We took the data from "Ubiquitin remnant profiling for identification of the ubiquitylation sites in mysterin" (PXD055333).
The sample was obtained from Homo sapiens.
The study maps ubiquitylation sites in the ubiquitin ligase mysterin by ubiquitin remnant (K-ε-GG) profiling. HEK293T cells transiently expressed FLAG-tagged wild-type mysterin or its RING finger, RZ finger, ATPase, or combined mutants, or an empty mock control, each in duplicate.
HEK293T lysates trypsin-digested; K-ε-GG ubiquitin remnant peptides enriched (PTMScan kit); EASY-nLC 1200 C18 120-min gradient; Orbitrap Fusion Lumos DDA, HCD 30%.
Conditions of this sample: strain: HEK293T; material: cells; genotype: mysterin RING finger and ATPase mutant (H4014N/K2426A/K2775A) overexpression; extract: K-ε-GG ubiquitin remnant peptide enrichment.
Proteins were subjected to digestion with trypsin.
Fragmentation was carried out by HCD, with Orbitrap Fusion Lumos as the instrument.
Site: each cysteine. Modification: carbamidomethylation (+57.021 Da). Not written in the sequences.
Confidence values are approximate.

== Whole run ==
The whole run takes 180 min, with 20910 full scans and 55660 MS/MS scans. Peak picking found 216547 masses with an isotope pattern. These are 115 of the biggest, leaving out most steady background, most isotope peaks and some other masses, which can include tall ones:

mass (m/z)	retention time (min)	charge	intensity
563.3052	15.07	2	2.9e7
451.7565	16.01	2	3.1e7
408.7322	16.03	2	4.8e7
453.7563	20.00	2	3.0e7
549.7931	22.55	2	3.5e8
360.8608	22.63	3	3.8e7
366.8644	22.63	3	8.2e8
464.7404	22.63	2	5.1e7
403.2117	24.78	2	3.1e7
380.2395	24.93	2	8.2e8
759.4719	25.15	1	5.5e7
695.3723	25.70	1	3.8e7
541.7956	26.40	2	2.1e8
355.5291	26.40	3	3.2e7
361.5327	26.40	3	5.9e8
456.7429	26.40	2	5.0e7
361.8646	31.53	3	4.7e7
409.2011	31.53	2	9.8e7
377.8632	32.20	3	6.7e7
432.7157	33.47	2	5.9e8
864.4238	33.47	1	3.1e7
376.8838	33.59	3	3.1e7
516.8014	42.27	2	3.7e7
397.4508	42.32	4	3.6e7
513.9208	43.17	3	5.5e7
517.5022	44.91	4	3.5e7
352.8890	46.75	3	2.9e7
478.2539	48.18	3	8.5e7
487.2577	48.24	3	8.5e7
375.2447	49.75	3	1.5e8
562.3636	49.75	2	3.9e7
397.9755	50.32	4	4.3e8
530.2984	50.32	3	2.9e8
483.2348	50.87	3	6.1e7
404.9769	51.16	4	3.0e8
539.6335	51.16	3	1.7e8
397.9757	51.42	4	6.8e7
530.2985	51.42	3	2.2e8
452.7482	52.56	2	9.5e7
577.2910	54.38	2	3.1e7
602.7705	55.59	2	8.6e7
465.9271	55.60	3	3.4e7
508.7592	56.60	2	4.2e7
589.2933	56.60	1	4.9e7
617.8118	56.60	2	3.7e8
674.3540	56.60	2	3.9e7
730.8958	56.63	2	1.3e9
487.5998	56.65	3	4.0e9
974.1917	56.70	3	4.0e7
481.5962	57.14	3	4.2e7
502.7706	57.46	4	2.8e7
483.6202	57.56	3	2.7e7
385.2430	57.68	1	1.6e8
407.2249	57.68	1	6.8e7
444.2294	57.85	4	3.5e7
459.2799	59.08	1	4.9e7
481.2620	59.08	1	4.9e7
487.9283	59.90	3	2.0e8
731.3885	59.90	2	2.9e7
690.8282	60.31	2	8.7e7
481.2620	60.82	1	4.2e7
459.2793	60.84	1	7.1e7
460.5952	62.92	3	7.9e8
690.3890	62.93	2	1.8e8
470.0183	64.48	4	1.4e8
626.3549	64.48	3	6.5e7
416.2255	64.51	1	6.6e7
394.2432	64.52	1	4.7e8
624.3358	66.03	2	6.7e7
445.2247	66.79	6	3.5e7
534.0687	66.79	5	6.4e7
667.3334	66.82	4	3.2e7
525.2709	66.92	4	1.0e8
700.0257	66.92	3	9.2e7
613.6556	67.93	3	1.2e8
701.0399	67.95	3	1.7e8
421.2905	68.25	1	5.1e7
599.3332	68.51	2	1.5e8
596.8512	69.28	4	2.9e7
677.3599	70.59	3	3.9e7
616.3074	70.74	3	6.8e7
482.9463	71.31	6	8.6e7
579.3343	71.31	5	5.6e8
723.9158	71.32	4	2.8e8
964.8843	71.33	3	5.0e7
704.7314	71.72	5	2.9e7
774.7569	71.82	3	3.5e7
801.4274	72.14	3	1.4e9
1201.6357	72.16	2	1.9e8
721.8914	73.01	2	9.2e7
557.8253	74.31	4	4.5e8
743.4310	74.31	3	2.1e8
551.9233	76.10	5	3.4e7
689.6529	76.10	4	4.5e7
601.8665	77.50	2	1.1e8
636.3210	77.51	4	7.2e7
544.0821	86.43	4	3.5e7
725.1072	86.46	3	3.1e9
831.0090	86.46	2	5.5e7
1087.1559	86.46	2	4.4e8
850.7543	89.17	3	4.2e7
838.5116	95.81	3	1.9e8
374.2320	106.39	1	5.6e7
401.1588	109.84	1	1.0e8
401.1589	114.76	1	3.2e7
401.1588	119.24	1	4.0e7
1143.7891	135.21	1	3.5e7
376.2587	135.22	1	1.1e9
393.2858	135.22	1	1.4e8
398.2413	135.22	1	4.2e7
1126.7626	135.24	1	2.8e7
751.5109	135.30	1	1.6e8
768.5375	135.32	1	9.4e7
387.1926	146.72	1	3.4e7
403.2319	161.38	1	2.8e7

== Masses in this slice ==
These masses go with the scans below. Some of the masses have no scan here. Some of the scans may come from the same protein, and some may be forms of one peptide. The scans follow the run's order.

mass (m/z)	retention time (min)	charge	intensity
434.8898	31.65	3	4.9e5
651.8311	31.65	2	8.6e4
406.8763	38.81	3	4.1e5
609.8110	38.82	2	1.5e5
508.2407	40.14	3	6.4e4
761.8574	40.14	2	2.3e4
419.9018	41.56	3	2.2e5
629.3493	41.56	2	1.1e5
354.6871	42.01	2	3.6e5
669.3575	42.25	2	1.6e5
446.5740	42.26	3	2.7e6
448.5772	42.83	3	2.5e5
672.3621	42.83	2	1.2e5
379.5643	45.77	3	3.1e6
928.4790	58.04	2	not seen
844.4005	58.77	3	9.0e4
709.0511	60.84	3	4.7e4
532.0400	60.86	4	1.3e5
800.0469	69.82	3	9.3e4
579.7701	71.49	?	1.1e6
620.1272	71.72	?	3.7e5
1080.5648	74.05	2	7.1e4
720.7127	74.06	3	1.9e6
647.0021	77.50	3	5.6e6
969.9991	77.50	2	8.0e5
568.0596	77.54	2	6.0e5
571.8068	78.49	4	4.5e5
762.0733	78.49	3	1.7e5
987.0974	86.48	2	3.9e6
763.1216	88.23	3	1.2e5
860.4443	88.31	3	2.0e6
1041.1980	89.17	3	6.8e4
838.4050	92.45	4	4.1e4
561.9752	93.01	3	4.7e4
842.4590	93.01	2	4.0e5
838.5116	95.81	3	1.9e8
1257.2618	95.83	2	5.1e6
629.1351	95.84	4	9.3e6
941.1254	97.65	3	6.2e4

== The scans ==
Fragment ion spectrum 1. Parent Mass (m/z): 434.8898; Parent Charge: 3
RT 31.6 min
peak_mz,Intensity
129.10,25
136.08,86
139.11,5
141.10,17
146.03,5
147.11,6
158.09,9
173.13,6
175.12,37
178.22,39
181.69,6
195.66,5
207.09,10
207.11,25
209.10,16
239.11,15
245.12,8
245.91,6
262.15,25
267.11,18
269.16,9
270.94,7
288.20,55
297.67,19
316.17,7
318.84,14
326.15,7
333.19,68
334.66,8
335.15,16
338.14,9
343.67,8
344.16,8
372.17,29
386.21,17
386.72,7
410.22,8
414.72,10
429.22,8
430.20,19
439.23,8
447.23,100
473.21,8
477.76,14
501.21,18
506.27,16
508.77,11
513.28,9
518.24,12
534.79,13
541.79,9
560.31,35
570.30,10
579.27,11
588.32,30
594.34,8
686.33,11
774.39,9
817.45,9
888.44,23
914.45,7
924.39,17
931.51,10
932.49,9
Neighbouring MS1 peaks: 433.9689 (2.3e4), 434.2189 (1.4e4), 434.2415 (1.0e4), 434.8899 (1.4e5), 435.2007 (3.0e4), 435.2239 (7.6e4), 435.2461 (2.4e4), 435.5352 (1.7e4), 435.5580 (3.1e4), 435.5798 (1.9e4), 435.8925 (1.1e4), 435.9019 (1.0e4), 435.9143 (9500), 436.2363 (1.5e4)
Annotation:
ion	m/z
y1 +R	175.12
y2 +S	262.15
y3 +A	333.19
y4 +N	447.23
y5 +L	560.31
y7 +EK[GG]	931.51
y8++ +H	534.79
y9++ +A	570.30
b3 +YAH	372.17
b4 +E	501.21
y1-NH3	158.09
y2-NH3	245.12
y3-NH3	316.17
y4-H2O	429.22
y4-NH3	430.20
a2	207.11
a4	473.21
int(AH)	209.10
int(HE-CO)	239.11
int(HE)	267.11
int(AHE)	338.14
Y immonium	136.08
Possible peptides:
* YAHEK[GG]LNASR (99%)

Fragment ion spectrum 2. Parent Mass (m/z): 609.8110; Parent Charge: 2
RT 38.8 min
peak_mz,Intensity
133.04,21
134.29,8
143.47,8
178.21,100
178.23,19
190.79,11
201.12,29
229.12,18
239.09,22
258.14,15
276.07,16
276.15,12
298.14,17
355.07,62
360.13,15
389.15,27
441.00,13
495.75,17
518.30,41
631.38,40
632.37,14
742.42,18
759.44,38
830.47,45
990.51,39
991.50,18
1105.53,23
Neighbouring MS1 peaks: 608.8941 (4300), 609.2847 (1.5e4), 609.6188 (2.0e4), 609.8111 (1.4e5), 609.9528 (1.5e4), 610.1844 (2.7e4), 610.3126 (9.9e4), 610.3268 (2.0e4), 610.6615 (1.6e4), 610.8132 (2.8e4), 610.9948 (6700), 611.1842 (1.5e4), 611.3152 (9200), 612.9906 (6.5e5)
Annotation:
ion	m/z
y2 +EK	276.15
y3 +K[GG]	518.30
y4 +L	631.38
y5 +Q	759.44
y6 +A	830.47
y7 +C	990.51
y7++	495.75
y8 +D	1105.53
b2 +LD	229.12
b3 +C	389.15
y2-H2O	258.14
y5-NH3	742.42
a2	201.12
int(DC)	276.07
int(CAQ)	360.13
C(cam) immonium	133.04
Possible peptides:
* LDCAQLK[GG]EK (99%)

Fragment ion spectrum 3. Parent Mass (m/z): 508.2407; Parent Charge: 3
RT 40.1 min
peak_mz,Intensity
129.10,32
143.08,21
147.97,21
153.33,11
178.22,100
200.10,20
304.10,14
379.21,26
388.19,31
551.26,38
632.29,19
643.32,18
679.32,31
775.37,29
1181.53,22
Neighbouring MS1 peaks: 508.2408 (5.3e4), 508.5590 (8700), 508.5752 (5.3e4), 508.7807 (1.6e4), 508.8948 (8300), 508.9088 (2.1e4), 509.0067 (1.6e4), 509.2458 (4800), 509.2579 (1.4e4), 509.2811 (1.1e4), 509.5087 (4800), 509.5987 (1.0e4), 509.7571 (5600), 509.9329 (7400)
Annotation:
ion	m/z
y3 +GFR	379.21
y5 +GD	551.26
y6 +Q	679.32
y9 +MEK[GG]	1181.53
b2 +AA	143.08
Possible peptides:
* AAAQMEK[GG]QGDGFR (90%)

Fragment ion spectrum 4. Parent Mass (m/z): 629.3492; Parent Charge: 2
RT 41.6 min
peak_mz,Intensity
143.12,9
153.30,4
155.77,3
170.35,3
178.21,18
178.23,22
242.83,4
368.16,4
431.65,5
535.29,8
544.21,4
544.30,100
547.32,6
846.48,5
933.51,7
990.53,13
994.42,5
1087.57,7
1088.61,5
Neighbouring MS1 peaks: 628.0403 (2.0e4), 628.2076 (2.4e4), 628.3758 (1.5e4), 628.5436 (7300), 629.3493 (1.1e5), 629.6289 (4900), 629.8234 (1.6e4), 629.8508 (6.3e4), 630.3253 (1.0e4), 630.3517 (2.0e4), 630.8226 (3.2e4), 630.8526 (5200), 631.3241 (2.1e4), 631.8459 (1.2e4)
Annotation:
ion	m/z
y5	547.32
y7 +GK[GG]	846.48
y8 +S	933.51
y9 +G	990.53
y10 +P	1087.57
y10++	544.30
y10-H2O++	535.29
a2	143.12
Possible peptides:
* GLPGSGK[GG]STLAR (90%)

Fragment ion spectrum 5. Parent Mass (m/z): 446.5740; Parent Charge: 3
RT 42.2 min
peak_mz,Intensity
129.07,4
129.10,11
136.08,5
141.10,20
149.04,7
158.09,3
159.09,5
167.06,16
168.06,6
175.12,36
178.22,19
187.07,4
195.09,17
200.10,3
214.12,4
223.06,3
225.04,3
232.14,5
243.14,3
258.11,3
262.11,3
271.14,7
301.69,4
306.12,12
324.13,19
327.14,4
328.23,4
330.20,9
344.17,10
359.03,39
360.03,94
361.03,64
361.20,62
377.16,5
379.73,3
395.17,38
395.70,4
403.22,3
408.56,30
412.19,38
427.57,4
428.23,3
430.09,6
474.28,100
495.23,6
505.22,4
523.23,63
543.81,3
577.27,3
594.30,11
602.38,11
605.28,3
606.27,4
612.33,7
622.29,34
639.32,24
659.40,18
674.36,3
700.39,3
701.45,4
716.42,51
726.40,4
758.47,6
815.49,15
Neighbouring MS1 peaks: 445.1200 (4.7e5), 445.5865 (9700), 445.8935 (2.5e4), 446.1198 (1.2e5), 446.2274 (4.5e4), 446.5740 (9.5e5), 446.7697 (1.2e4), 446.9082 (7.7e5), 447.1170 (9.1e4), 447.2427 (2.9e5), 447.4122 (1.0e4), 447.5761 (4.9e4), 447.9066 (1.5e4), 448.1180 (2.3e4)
Annotation:
ion	m/z
y1 +R	175.12
y2 +W	361.20
y3 +I	474.28
y4 +K[GG]	716.42
y5 +V	815.49
b2 +HG	195.09
b3 +E	324.13
b4 +A	395.17
b5 +Q	523.23
b5++	262.11
b6 +V	622.29
y1-NH3	158.09
y2-NH3	344.17
b3-H2O	306.12
b4-H2O	377.16
b5-H2O	505.22
a5	495.23
a6	594.30
int(GE)	187.07
int(AQ)	200.10
int(GEA)	258.11
W immonium	159.09
Possible peptides:
* HGEAQVK[GG]IWR (99%)

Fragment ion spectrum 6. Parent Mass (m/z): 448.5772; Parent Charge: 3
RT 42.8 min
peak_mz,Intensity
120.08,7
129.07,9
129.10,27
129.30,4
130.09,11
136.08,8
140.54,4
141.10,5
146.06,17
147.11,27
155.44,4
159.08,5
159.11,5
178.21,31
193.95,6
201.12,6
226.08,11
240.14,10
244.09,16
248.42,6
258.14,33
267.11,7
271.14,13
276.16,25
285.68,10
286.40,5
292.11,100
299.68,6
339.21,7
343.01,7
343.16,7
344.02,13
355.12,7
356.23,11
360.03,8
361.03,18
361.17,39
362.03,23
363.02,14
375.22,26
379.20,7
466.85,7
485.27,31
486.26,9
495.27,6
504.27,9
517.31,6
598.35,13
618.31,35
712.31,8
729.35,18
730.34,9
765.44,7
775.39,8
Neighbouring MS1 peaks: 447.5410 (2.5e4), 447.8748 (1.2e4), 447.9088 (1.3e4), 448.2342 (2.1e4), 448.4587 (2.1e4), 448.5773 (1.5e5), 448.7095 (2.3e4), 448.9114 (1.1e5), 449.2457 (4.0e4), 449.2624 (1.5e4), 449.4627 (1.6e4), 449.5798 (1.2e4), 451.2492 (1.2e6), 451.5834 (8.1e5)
Annotation:
ion	m/z
y1 +K	147.11
y2 +E	276.16
y3 +V	375.22
y4 +E	504.27
y5 +N	618.31
b2 +LK[GG]	356.23
b3 +E	485.27
b4 +L	598.35
b4++	299.68
y1-H2O	129.10
y1-NH3	130.09
y2-H2O	258.14
y6-NH3	729.35
b2-NH3	339.21
int(NEV)	343.16
Possible peptides:
* LK[GG]ELQNEVEK (99%)

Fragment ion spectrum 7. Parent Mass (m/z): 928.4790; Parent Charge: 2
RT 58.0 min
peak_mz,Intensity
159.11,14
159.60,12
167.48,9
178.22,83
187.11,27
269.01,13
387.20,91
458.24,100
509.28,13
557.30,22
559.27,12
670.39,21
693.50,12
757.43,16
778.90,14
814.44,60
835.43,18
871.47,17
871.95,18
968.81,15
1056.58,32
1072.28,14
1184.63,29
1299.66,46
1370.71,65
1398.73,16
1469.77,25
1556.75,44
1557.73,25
Annotation:
ion	m/z
y3 +PDR	387.20
y4 +A	458.24
y6 +LV	670.39
y7 +S	757.43
y8 +G	814.44
y9 +K[GG]	1056.58
y10 +Q	1184.63
y12 +AD	1370.71
y14 +GE	1556.75
y14++	778.90
y15++ +L	835.43
b2 +SV	187.11
b6	557.30
b12	1299.66
b13 +V	1398.73
b14 +A	1469.77
a2	159.11
Possible peptides:
* SVLGEADQK[GG]GSLVAPDR (99%)

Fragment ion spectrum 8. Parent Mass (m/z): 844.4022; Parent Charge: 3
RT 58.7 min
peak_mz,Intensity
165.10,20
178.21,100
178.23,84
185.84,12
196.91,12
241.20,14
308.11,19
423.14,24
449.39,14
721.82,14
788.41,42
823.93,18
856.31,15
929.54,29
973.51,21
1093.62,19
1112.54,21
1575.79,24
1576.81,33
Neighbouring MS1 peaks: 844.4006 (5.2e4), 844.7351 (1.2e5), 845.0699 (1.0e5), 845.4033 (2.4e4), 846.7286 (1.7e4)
Annotation:
ion	m/z
y8	929.54
y14	1575.79
y14++	788.41
y15++ +A	823.93
y17++ +GK[GG]	973.51
y19++ +DY	1112.54
b2 +FC	308.11
b3 +D	423.14
y14 13C	1576.81
Possible peptides:
* FCDYGK[GG]APGAEEYAQQDVLKK (90%)

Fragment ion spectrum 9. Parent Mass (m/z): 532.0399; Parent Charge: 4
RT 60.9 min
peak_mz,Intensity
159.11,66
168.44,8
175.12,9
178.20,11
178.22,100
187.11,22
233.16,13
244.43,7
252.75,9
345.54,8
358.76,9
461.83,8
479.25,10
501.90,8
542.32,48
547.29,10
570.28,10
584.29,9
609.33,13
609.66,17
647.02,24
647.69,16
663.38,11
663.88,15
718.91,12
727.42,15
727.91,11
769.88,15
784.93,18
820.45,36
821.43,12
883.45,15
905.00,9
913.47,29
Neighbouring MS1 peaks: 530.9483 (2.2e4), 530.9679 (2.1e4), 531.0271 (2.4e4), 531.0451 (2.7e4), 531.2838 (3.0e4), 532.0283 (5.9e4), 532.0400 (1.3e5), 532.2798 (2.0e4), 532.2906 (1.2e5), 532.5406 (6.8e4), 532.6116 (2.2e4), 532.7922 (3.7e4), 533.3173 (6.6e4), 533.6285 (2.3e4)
Compared with scan 7, this peptide measures about 269.19 Da heavier. Shared peaks include scan 7's b2. Moved by the same mass, divided by the ion's charge: that scan's y4 to 727.42 (y6 here), y14++ to 913.47 (y16++ here).
Annotation:
ion	m/z
y1 +R	175.12
y6	727.42
y10++	542.32
y11++ +K[GG]	663.38
y13++ +DQ	784.93
y14++ +A	820.45
y14+++	547.29
y16++ +GE	913.47
y16+++	609.33
y17+++ +L	647.02
b2 +SV	187.11
y12-NH3++	718.91
a2	159.11
y11++ 13C	663.88
Possible peptides:
* SVLGEADQK[GG]GSLVAPDRLR (90%)

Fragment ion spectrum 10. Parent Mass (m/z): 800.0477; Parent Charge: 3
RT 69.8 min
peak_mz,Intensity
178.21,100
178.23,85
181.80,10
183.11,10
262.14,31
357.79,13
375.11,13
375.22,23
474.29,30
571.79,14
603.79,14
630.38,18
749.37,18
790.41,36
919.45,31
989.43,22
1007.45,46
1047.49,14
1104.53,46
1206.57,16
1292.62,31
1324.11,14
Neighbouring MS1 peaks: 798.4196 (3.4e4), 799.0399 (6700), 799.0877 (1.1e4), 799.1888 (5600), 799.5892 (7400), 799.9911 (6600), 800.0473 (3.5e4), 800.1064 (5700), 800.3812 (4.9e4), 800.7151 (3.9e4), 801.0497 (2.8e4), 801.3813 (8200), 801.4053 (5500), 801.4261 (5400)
Annotation:
ion	m/z
y2 +DK	262.14
y3 +L	375.22
y4 +V	474.29
y6 +GV	630.38
y7 +C	790.41
y8 +E	919.45
y10 +GQ	1104.53
y12 +ST	1292.62
b5	749.37
b7 +EE	1007.45
b7-H2O	989.43
Possible peptides:
* EK[GG]MFVEEVSTGQECGVVLDK (99%)

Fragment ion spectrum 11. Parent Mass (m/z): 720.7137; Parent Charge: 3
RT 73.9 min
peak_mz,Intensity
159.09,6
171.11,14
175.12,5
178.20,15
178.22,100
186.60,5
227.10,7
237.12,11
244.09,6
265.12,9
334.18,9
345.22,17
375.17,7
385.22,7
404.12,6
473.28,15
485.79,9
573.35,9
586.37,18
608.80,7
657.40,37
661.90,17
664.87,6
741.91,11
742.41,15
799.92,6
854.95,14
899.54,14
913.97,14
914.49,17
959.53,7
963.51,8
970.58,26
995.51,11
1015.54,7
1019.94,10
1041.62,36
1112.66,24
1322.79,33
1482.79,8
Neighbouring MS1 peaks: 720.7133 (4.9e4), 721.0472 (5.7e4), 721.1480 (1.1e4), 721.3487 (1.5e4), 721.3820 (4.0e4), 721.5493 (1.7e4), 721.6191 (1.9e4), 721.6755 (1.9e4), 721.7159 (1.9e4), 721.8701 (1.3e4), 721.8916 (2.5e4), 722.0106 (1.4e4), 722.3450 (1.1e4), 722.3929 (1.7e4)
Annotation:
ion	m/z
y1 +R	175.12
y3 +GL	345.22
y4 +Q	473.28
y5 +I	586.37
y6 +A	657.40
y7 +K[GG]	899.54
y8 +A	970.58
y8++	485.79
y9 +A	1041.62
y10 +A	1112.66
y12 +PL	1322.79
y12++	661.90
y13++ +C	741.91
y16++ +TQD	913.97
y17++ +Y	995.51
b2 +AV	171.11
b3 +Y	334.18
y15-NH3++	854.95
int(YT-CO)	237.12
int(QD)	244.09
int(YT)	265.12
int(AAK[GG])	385.22
int(QDC)	404.12
y13++ 13C	742.41
Possible peptides:
* AVYTQDCPLAAAK[GG]AIQGLR (99%)

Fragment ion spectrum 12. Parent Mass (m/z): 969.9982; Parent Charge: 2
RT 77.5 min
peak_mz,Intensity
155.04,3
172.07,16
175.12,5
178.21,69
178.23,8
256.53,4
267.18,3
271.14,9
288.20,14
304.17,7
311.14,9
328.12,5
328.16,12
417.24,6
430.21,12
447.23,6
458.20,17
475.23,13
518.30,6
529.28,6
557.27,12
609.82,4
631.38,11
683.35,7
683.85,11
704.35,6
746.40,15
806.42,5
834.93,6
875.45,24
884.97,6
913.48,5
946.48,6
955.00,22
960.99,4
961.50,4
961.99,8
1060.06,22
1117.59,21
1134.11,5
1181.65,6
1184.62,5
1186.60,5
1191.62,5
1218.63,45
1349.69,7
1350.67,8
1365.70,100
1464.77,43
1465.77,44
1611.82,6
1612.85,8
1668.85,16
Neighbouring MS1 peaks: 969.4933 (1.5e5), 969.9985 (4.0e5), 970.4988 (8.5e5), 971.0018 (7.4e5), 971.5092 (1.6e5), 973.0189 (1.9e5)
Annotation:
ion	m/z
y1 +R	175.12
y2 +I	288.20
y3 +E	417.24
y4 +T	518.30
y5 +L	631.38
y6 +D	746.40
y7 +E	875.45
y8 +K[GG]	1117.59
y9 +T	1218.63
y9++	609.82
y10 +F	1365.70
y10++	683.35
y11 +V	1464.77
y12 +F	1611.82
y12++	806.42
y13 +G	1668.85
y13++	834.93
b2 +GN	172.07
b3 +V	271.14
b4 +G	328.16
b5 +F	475.23
b2-NH3	155.04
b4-NH3	311.14
b5-NH3	458.20
b6-NH3	557.27
parent-H2O++	960.99
int(VGF)	304.17
y10++ 13C	683.85
y11 13C	1465.77
Possible peptides:
* GNVGFVFTK[GG]EDLTEIR (98%)

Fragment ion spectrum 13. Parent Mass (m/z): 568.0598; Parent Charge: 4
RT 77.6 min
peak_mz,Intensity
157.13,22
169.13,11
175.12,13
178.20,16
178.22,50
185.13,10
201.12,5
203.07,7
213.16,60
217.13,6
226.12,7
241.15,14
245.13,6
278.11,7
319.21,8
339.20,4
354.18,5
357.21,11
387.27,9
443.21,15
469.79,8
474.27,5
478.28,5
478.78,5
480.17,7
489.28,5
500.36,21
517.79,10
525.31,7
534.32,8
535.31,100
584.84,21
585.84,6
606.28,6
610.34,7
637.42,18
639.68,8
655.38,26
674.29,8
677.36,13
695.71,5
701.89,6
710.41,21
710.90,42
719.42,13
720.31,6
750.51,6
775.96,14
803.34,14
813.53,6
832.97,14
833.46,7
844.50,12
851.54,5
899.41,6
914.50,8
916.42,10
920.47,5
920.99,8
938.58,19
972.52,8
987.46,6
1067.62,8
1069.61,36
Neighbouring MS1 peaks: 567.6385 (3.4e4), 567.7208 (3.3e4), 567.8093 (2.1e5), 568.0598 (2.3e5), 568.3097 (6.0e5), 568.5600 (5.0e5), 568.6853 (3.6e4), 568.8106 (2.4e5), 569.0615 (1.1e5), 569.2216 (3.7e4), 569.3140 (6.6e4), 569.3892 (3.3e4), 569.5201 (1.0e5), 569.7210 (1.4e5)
Annotation:
ion	m/z
y1 +R	175.12
y4 +EGK	489.28
y6 +IK[GG]	844.50
y8 +PQ	1069.61
y8++	535.31
y8+++	357.21
y9++ +V	584.84
b2 +AL	185.13
b8	987.46
a2	157.13
int(PFWNEE)	803.34
Possible peptides:
* ALPFWNEEIVPQIK[GG]EGKR with an M+1 precursor (60%)
* ALPFWNEEIVPQIKEGK[GG]R with an M+1 precursor (30%)
Too few site-determining ions to place the modification firmly.

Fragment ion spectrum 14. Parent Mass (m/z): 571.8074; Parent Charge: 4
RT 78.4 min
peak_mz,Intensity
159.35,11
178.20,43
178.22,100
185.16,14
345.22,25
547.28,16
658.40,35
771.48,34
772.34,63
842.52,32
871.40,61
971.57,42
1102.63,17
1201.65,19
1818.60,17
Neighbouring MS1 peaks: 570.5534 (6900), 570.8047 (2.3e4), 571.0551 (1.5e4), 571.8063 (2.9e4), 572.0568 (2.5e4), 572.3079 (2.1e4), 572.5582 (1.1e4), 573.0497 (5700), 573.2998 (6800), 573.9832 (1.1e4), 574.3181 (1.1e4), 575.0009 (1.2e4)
Annotation:
ion	m/z
y3 +GIR	345.22
y5 +AK[GG]	658.40
y6 +I	771.48
y7 +A	842.52
y8 +E	971.57
y10 +TE	1201.65
b8	772.34
b9 +V	871.40
Possible peptides:
* NSSHAGAFVIVTEEAIAK[GG]GIR (90%)

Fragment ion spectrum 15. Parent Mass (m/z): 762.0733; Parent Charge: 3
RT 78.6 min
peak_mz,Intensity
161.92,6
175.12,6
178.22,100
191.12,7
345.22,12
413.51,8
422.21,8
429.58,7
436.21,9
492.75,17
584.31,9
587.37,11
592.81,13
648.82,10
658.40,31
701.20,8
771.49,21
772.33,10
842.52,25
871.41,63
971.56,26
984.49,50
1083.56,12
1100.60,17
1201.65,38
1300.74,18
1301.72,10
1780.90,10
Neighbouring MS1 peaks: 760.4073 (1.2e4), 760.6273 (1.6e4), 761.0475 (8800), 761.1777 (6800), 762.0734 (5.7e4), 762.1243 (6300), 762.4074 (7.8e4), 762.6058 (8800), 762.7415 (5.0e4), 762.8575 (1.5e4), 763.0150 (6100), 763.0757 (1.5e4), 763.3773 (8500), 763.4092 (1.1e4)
The same neutral mass as scan 14, in a different charge state and at about the same time. Recurring here: scan 14's b8, b9, y3, y5, y6, y7, y8 and y10.
Annotation:
ion	m/z
y1 +R	175.12
y3 +GI	345.22
y4 +K[GG]	587.37
y5 +A	658.40
y6 +I	771.49
y7 +A	842.52
y8 +E	971.56
y9 +E	1100.60
y10 +T	1201.65
y11 +V	1300.74
b8	772.33
b9 +V	871.41
b9++	436.21
b10 +I	984.49
b10++	492.75
b11 +V	1083.56
b12++ +T	592.81
b13-NH3++	648.82
Possible peptides:
* NSSHAGAFVIVTEEAIAK[GG]GIR (99%)

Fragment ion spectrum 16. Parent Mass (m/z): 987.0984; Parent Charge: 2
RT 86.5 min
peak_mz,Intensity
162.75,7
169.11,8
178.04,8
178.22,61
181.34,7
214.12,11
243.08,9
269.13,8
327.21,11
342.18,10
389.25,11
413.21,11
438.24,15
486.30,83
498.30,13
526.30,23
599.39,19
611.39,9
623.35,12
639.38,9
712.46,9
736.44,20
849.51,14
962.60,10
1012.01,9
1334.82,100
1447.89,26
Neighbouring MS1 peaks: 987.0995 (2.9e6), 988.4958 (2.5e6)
Annotation:
ion	m/z
y2 +K[GG]K	389.25
y3 +P	486.30
y4 +L	599.39
y5 +L	712.46
y11	1334.82
y12 +L	1447.89
b6	526.30
b7 +L	639.38
b8 +P	736.44
a6	498.30
a7	611.39
int(GGV)	214.12
int(GGVL)	327.21
int(QGGV)	342.18
Possible peptides:
* IAQGGVLPNIQAVLLPK[GG]K (80%)
* IAQGGVLPNIQAVLLPKK[GG] (10%)
Too few site-determining ions to place the modification firmly.

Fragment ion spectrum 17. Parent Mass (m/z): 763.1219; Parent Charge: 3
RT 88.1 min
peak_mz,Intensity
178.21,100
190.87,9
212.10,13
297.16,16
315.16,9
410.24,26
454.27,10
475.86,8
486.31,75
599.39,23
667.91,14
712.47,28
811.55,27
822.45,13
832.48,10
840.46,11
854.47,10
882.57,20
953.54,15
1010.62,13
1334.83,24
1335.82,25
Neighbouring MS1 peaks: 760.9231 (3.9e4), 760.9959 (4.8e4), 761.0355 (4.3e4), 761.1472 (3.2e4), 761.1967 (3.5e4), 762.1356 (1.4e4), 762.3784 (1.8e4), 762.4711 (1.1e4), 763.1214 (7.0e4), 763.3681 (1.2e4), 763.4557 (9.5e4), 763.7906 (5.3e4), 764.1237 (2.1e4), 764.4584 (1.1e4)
Annotation:
ion	m/z
y3 +PK[GG]K	486.31
y4 +L	599.39
y5 +L	712.47
y6 +V	811.55
y7 +A	882.57
y8 +Q	1010.62
y11 +PNI	1334.83
y11++	667.91
b4	315.16
b10	840.46
b11 +L	953.54
b4-H2O	297.16
b5-H2O	410.24
b10-H2O	822.45
int(PN)	212.10
Possible peptides:
* GGVTIAQGGVLPNIQAVLLPK[GG]K (90%)

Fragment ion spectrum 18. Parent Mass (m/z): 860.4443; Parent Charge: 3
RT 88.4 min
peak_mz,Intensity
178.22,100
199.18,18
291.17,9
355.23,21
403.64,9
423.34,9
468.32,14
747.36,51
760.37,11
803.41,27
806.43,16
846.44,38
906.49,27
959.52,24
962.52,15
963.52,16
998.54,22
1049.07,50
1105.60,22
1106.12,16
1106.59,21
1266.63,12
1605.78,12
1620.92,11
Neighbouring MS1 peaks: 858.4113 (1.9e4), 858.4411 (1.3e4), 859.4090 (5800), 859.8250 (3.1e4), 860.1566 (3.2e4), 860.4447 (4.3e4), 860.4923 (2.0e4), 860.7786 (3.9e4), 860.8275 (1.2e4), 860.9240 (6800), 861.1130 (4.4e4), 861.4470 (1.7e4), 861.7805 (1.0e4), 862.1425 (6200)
Annotation:
ion	m/z
y3 +GSK	291.17
y8	747.36
y9 +V	846.44
y10 +I	959.52
y11 +F	1106.59
y14++ +PK[GG]C	803.41
b3 +IIQ	355.23
b4 +L	468.32
a2	199.18
Possible peptides:
* IIQLLDDYPK[GG]CFIVGADNVGSK (90%)

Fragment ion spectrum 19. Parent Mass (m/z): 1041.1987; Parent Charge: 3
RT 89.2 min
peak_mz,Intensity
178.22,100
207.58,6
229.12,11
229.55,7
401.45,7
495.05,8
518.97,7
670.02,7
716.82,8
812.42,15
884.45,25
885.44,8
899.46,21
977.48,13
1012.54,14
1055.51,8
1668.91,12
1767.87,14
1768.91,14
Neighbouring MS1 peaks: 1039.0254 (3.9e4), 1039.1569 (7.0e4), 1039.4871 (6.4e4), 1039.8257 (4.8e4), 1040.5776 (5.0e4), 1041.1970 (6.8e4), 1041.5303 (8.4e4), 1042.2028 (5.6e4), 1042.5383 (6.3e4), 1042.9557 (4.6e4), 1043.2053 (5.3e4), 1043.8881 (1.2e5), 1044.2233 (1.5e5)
Annotation:
ion	m/z
y7	812.42
y8 +S	899.46
y9 +L	1012.54
y15	1767.87
y15++	884.45
y16++ +W	977.48
b2 +VE	229.12
b17++	1055.51
Possible peptides:
* VELSEQQLQLWPSDVDK[GG]LSPTDNLPR (60%)
* something unlisted (40%)

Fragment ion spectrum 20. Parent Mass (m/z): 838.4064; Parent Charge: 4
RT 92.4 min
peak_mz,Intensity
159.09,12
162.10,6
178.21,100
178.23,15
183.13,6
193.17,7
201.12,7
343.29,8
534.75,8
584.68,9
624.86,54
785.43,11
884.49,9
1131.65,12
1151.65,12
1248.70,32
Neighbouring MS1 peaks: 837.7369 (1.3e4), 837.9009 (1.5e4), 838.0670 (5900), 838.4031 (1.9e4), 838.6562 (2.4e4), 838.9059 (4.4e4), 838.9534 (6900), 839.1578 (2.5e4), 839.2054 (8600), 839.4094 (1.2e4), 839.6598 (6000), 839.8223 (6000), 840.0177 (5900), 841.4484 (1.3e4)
Annotation:
ion	m/z
y6	785.43
y7 +V	884.49
y10 +PVA	1151.65
y11 +P	1248.70
y11++	624.86
W immonium	159.09
Possible peptides:
* EENDLGLFGYWQTEEYQPPVAVDGK[GG]VPR (60%)
* something unlisted (40%)

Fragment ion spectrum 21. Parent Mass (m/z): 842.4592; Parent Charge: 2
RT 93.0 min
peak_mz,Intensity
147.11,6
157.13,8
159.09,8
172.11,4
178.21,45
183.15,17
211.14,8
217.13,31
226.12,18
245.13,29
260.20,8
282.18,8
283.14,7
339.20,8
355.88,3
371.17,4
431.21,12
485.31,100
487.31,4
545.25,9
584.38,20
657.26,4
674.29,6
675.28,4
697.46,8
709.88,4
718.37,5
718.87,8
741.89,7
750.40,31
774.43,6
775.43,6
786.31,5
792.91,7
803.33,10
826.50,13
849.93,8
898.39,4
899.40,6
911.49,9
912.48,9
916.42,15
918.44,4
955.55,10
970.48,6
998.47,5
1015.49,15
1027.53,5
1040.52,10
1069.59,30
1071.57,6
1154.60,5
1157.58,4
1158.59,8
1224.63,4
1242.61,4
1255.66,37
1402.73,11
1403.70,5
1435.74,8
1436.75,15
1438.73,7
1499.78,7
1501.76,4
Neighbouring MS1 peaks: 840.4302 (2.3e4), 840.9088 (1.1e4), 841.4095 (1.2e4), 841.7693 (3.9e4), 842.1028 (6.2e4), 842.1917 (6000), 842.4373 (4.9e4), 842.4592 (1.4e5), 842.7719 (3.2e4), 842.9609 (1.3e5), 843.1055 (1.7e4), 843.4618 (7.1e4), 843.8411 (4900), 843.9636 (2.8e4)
Annotation:
ion	m/z
y1 +K	147.11
y2 +I	260.20
y4 +PQ	485.31
y5 +V	584.38
y6 +I	697.46
y7 +E	826.50
y8 +E	955.55
y9 +N	1069.59
y10 +W	1255.66
y11 +F	1402.73
y12 +P	1499.78
y12++	750.40
b3 +ALP	282.18
y12-NH3++	741.89
a2	157.13
int(LP-CO)	183.15
int(LP)	211.14
int(PF-CO)	217.13
int(PQ)	226.12
int(PF)	245.13
int(PQI)	339.20
int(PFW)	431.21
int(PFWN)	545.25
int(PFWNE)	674.29
int(PFWNEE)	803.33
W immonium	159.09
Possible peptides:
* ALPFWNEEIVPQIK (99%)

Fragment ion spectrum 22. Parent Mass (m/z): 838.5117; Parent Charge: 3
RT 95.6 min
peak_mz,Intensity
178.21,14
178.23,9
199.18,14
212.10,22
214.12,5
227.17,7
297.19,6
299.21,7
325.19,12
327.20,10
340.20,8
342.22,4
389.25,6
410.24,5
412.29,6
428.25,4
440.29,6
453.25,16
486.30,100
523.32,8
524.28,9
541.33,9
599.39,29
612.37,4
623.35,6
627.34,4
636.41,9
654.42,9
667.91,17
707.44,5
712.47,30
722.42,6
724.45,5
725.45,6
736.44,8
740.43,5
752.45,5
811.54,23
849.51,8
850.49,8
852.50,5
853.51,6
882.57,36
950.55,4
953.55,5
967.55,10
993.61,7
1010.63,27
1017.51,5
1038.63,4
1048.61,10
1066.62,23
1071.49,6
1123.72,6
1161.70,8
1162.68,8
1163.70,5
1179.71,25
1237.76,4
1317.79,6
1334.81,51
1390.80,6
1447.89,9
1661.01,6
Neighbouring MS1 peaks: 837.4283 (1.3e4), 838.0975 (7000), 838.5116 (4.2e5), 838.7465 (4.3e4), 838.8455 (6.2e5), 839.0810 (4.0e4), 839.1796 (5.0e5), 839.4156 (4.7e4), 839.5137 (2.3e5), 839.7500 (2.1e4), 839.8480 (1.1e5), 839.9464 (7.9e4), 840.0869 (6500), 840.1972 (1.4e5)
Compared with scan 17, this peptide measures about 226.17 Da heavier. Shared peaks include scan 17's y3, y4, y5, y6, y7, y8, y11 and y11++. Moved by the same mass: that scan's b4 to 541.33 (b6 here), b10 to 1066.62 (b12 here), b11 to 1179.71 (b13 here).
Annotation:
ion	m/z
y2 +K[GG]K	389.25
y3 +P	486.30
y4 +L	599.39
y5 +L	712.47
y6 +V	811.54
y7 +A	882.57
y8 +Q	1010.63
y9 +I	1123.72
y10 +N	1237.76
y11 +P	1334.81
y11++	667.91
y12 +L	1447.89
y12++	724.45
y15 +GGV	1661.01
b2 +LL	227.17
b5 +GGV	440.29
b6 +T	541.33
b7 +I	654.42
b8 +A	725.45
b9 +Q	853.51
b11 +GG	967.55
b12 +V	1066.62
b13 +L	1179.71
b15 +PN	1390.80
y8-NH3	993.61
y11-NH3	1317.79
b6-H2O	523.32
b7-H2O	636.41
b8-H2O	707.44
b12-H2O	1048.61
b13-H2O	1161.70
b13-NH3	1162.68
a2	199.18
a5	412.29
a12	1038.63
int(PN)	212.10
int(GGV)	214.12
int(LPN)	325.19
int(LGGV)	327.20
int(PK[GG])	340.20
int(PNIQ)	453.25
int(PNIQA)	524.28
int(PNIQAV)	623.35
Possible peptides:
* LLGGVTIAQGGVLPNIQAVLLPK[GG]K (99%)

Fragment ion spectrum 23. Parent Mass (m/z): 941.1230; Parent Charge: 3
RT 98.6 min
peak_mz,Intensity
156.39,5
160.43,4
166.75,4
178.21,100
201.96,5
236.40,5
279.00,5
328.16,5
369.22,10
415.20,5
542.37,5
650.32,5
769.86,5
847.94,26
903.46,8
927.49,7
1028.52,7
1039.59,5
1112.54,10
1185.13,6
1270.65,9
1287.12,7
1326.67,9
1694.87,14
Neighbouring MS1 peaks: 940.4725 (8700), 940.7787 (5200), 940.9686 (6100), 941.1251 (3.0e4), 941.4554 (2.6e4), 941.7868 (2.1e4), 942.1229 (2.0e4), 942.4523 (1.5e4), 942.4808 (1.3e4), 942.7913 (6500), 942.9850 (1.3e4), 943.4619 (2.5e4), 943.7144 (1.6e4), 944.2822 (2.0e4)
Annotation: no ion series assigned
Possible peptides: unassigned

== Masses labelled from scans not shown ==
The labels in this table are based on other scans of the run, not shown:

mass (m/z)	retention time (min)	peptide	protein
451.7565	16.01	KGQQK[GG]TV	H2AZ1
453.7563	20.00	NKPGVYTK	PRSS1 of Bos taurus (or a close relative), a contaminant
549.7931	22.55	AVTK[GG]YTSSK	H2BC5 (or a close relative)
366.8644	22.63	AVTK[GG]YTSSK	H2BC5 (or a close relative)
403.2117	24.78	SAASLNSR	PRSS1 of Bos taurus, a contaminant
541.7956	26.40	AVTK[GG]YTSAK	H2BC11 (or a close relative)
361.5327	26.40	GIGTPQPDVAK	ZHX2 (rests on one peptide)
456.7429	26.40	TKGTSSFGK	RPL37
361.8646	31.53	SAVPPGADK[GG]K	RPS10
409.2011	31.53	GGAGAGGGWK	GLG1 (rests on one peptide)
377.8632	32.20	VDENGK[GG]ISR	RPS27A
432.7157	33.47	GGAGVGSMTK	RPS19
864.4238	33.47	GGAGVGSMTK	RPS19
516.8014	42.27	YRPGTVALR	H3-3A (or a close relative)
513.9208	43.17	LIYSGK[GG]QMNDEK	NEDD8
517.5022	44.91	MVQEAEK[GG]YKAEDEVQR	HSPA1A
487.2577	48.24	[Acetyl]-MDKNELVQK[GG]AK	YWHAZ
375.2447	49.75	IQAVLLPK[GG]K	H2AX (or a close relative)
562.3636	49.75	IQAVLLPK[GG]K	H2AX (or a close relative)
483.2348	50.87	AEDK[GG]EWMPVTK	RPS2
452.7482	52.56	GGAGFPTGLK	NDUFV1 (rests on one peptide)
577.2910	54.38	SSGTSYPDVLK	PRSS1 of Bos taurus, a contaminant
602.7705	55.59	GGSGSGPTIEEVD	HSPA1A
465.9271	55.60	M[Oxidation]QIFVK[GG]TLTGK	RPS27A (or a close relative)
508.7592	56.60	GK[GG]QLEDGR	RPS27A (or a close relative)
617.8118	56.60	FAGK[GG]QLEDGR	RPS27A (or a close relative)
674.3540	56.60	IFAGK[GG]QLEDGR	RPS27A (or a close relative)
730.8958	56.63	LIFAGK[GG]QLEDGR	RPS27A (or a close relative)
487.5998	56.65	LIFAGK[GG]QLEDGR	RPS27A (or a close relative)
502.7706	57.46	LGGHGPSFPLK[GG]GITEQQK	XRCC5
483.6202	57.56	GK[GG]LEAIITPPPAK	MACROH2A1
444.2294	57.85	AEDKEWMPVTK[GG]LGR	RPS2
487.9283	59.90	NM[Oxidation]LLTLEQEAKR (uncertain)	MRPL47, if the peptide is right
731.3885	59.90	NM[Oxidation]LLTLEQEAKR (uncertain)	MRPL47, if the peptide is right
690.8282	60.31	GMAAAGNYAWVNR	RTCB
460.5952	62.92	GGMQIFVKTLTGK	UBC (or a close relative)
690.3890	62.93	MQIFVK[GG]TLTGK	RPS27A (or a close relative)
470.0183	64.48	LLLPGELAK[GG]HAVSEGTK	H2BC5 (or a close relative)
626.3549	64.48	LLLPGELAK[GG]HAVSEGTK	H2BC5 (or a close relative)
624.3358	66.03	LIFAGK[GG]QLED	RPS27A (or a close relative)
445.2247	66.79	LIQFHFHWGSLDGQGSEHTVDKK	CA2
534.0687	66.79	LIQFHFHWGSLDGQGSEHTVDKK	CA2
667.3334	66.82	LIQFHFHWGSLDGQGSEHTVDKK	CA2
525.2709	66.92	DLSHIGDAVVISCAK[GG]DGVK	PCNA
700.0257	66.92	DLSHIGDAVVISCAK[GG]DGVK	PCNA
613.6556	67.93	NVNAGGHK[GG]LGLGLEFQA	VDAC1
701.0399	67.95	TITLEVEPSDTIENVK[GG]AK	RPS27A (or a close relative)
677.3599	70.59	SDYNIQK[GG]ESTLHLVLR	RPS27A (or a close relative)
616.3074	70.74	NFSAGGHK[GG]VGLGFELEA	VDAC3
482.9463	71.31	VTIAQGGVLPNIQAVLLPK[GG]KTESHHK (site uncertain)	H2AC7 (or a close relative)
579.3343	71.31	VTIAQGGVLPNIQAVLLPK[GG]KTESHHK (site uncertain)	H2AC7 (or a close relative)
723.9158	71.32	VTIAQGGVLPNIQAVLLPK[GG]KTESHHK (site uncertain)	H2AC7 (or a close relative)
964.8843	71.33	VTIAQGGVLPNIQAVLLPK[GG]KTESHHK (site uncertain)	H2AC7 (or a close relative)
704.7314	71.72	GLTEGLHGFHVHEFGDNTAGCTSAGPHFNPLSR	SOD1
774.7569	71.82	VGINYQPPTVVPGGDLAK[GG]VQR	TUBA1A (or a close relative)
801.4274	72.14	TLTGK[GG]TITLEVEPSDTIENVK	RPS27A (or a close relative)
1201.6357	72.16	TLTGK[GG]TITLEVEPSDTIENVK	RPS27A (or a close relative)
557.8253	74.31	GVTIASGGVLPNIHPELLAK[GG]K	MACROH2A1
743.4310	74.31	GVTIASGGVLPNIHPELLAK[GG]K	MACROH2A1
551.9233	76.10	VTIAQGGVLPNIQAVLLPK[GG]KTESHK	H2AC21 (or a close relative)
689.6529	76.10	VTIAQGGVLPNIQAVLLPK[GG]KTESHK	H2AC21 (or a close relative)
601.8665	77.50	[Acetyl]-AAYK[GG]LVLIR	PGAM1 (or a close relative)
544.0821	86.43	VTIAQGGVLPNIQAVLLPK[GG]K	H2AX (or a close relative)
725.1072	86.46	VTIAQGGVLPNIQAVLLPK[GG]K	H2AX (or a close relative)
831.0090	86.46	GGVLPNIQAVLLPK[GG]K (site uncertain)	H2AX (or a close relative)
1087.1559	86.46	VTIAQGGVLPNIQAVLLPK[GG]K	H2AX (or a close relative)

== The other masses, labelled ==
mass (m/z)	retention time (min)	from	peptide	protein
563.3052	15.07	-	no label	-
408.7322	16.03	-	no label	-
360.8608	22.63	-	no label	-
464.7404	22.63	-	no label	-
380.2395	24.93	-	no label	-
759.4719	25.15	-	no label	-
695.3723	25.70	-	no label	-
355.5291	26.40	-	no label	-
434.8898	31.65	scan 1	YAHEK[GG]LNASR	AARS1
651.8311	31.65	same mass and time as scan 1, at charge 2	YAHEK[GG]LNASR	AARS1
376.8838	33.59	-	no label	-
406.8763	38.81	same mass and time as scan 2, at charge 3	LDCAQLK[GG]EK	CNP
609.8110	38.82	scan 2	LDCAQLK[GG]EK	CNP
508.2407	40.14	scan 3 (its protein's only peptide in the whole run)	AAAQMEK[GG]QGDGFR	URGCP (rests on one peptide)
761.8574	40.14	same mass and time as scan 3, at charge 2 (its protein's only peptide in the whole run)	AAAQMEK[GG]QGDGFR	URGCP (rests on one peptide)
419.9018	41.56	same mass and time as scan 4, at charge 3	GLPGSGK[GG]STLAR	CNP
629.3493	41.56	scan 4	GLPGSGK[GG]STLAR	CNP
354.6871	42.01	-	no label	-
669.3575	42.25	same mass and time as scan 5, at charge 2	HGEAQVK[GG]IWR	PGAM1 (or a close relative)
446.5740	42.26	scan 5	HGEAQVK[GG]IWR	PGAM1 (or a close relative)
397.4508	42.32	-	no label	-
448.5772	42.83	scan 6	LK[GG]ELQNEVEK	PABPN1 (or a close relative)
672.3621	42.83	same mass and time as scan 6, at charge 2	LK[GG]ELQNEVEK	PABPN1 (or a close relative)
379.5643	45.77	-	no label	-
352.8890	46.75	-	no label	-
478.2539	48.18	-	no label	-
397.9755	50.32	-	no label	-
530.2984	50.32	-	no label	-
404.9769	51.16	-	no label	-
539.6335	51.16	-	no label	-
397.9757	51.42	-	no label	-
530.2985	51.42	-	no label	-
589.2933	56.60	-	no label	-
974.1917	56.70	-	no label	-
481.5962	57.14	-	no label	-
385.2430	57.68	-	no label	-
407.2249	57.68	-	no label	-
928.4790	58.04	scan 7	SVLGEADQK[GG]GSLVAPDR	AARS1
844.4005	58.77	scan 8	FCDYGK[GG]APGAEEYAQQDVLKK	CNP
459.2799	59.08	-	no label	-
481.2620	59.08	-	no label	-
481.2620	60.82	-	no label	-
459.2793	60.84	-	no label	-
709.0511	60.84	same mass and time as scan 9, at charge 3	SVLGEADQK[GG]GSLVAPDRLR	AARS1
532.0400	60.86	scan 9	SVLGEADQK[GG]GSLVAPDRLR	AARS1
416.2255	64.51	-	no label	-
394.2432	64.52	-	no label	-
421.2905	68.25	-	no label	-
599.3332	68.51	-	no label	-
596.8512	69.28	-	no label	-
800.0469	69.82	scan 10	EK[GG]MFVEEVSTGQECGVVLDK	AARS1
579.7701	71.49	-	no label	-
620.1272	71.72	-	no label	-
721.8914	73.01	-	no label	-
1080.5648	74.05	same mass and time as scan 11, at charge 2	AVYTQDCPLAAAK[GG]AIQGLR	AARS1
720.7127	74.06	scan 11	AVYTQDCPLAAAK[GG]AIQGLR	AARS1
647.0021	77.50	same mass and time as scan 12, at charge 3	GNVGFVFTK[GG]EDLTEIR	RPLP0 (or a close relative)
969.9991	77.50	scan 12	GNVGFVFTK[GG]EDLTEIR	RPLP0 (or a close relative)
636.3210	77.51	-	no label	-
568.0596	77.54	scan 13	ALPFWNEEIVPQIK[GG]EGKR with an M+1 precursor (site uncertain)	PGAM1 (or a close relative)
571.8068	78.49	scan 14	NSSHAGAFVIVTEEAIAK[GG]GIR	AARS1
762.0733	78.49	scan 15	NSSHAGAFVIVTEEAIAK[GG]GIR	AARS1
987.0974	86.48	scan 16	IAQGGVLPNIQAVLLPK[GG]K (site uncertain)	H2AX (or a close relative)
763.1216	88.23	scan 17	GGVTIAQGGVLPNIQAVLLPK[GG]K	H2AX (or a close relative)
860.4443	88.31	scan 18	IIQLLDDYPK[GG]CFIVGADNVGSK	RPLP0 (or a close relative)
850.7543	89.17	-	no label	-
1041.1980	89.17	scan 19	VELSEQQLQLWPSDVDK[GG]LSPTDNLPR (uncertain)	CNP, if the peptide is right
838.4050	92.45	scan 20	EENDLGLFGYWQTEEYQPPVAVDGK[GG]VPR (uncertain)	XPC, if the peptide is right
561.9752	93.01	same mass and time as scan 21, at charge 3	ALPFWNEEIVPQIK	PGAM1 (or a close relative)
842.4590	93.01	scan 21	ALPFWNEEIVPQIK	PGAM1 (or a close relative)
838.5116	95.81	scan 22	LLGGVTIAQGGVLPNIQAVLLPK[GG]K	H2AX (or a close relative)
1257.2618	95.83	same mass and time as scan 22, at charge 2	LLGGVTIAQGGVLPNIQAVLLPK[GG]K	H2AX (or a close relative)
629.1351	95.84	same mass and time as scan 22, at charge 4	LLGGVTIAQGGVLPNIQAVLLPK[GG]K	H2AX (or a close relative)
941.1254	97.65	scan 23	no label	-
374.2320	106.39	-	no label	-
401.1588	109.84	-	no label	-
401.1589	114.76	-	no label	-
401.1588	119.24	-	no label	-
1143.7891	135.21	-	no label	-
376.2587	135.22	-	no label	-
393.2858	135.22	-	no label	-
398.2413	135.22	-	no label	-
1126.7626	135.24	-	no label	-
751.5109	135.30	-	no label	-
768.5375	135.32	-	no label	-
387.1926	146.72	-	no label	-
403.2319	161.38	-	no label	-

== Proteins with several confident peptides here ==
- Scans 1, 7, 9, 10, 11, 14 and 15: 6 peptides of Alanine--tRNA ligase, cytoplasmic (AARS1, P49588). These scans cover residues 334-343, 512-531, 617-635, 665-683 and 730-750 of its 968 residues.
- Scans 2, 4 and 8: 3 peptides of 2',3'-cyclic-nucleotide 3'-phosphodiesterase (CNP, P09543). These scans cover residues 57-68, 156-164 and 256-276 of its 421 residues. Scan 19 may belong here too.
- Scans 5, 13 and 21: 3 peptides of Phosphoglycerate mutase 1 (PGAM1, P18669). These scans cover residues 107-116 and 163-180 of its 254 residues. Each could also come from a close relative.
- Scans 12 and 18: 2 peptides of Large ribosomal subunit protein uL10 (RPLP0, P05388). These scans cover residues 17-38 and 84-99 of its 317 residues. Each could also come from a close relative.
- Scans 16, 17 and 22: 3 peptides of Histone H2AX (H2AX, P16104). These scans cover residues 97-120 of its 143 residues. Each could also come from a close relative.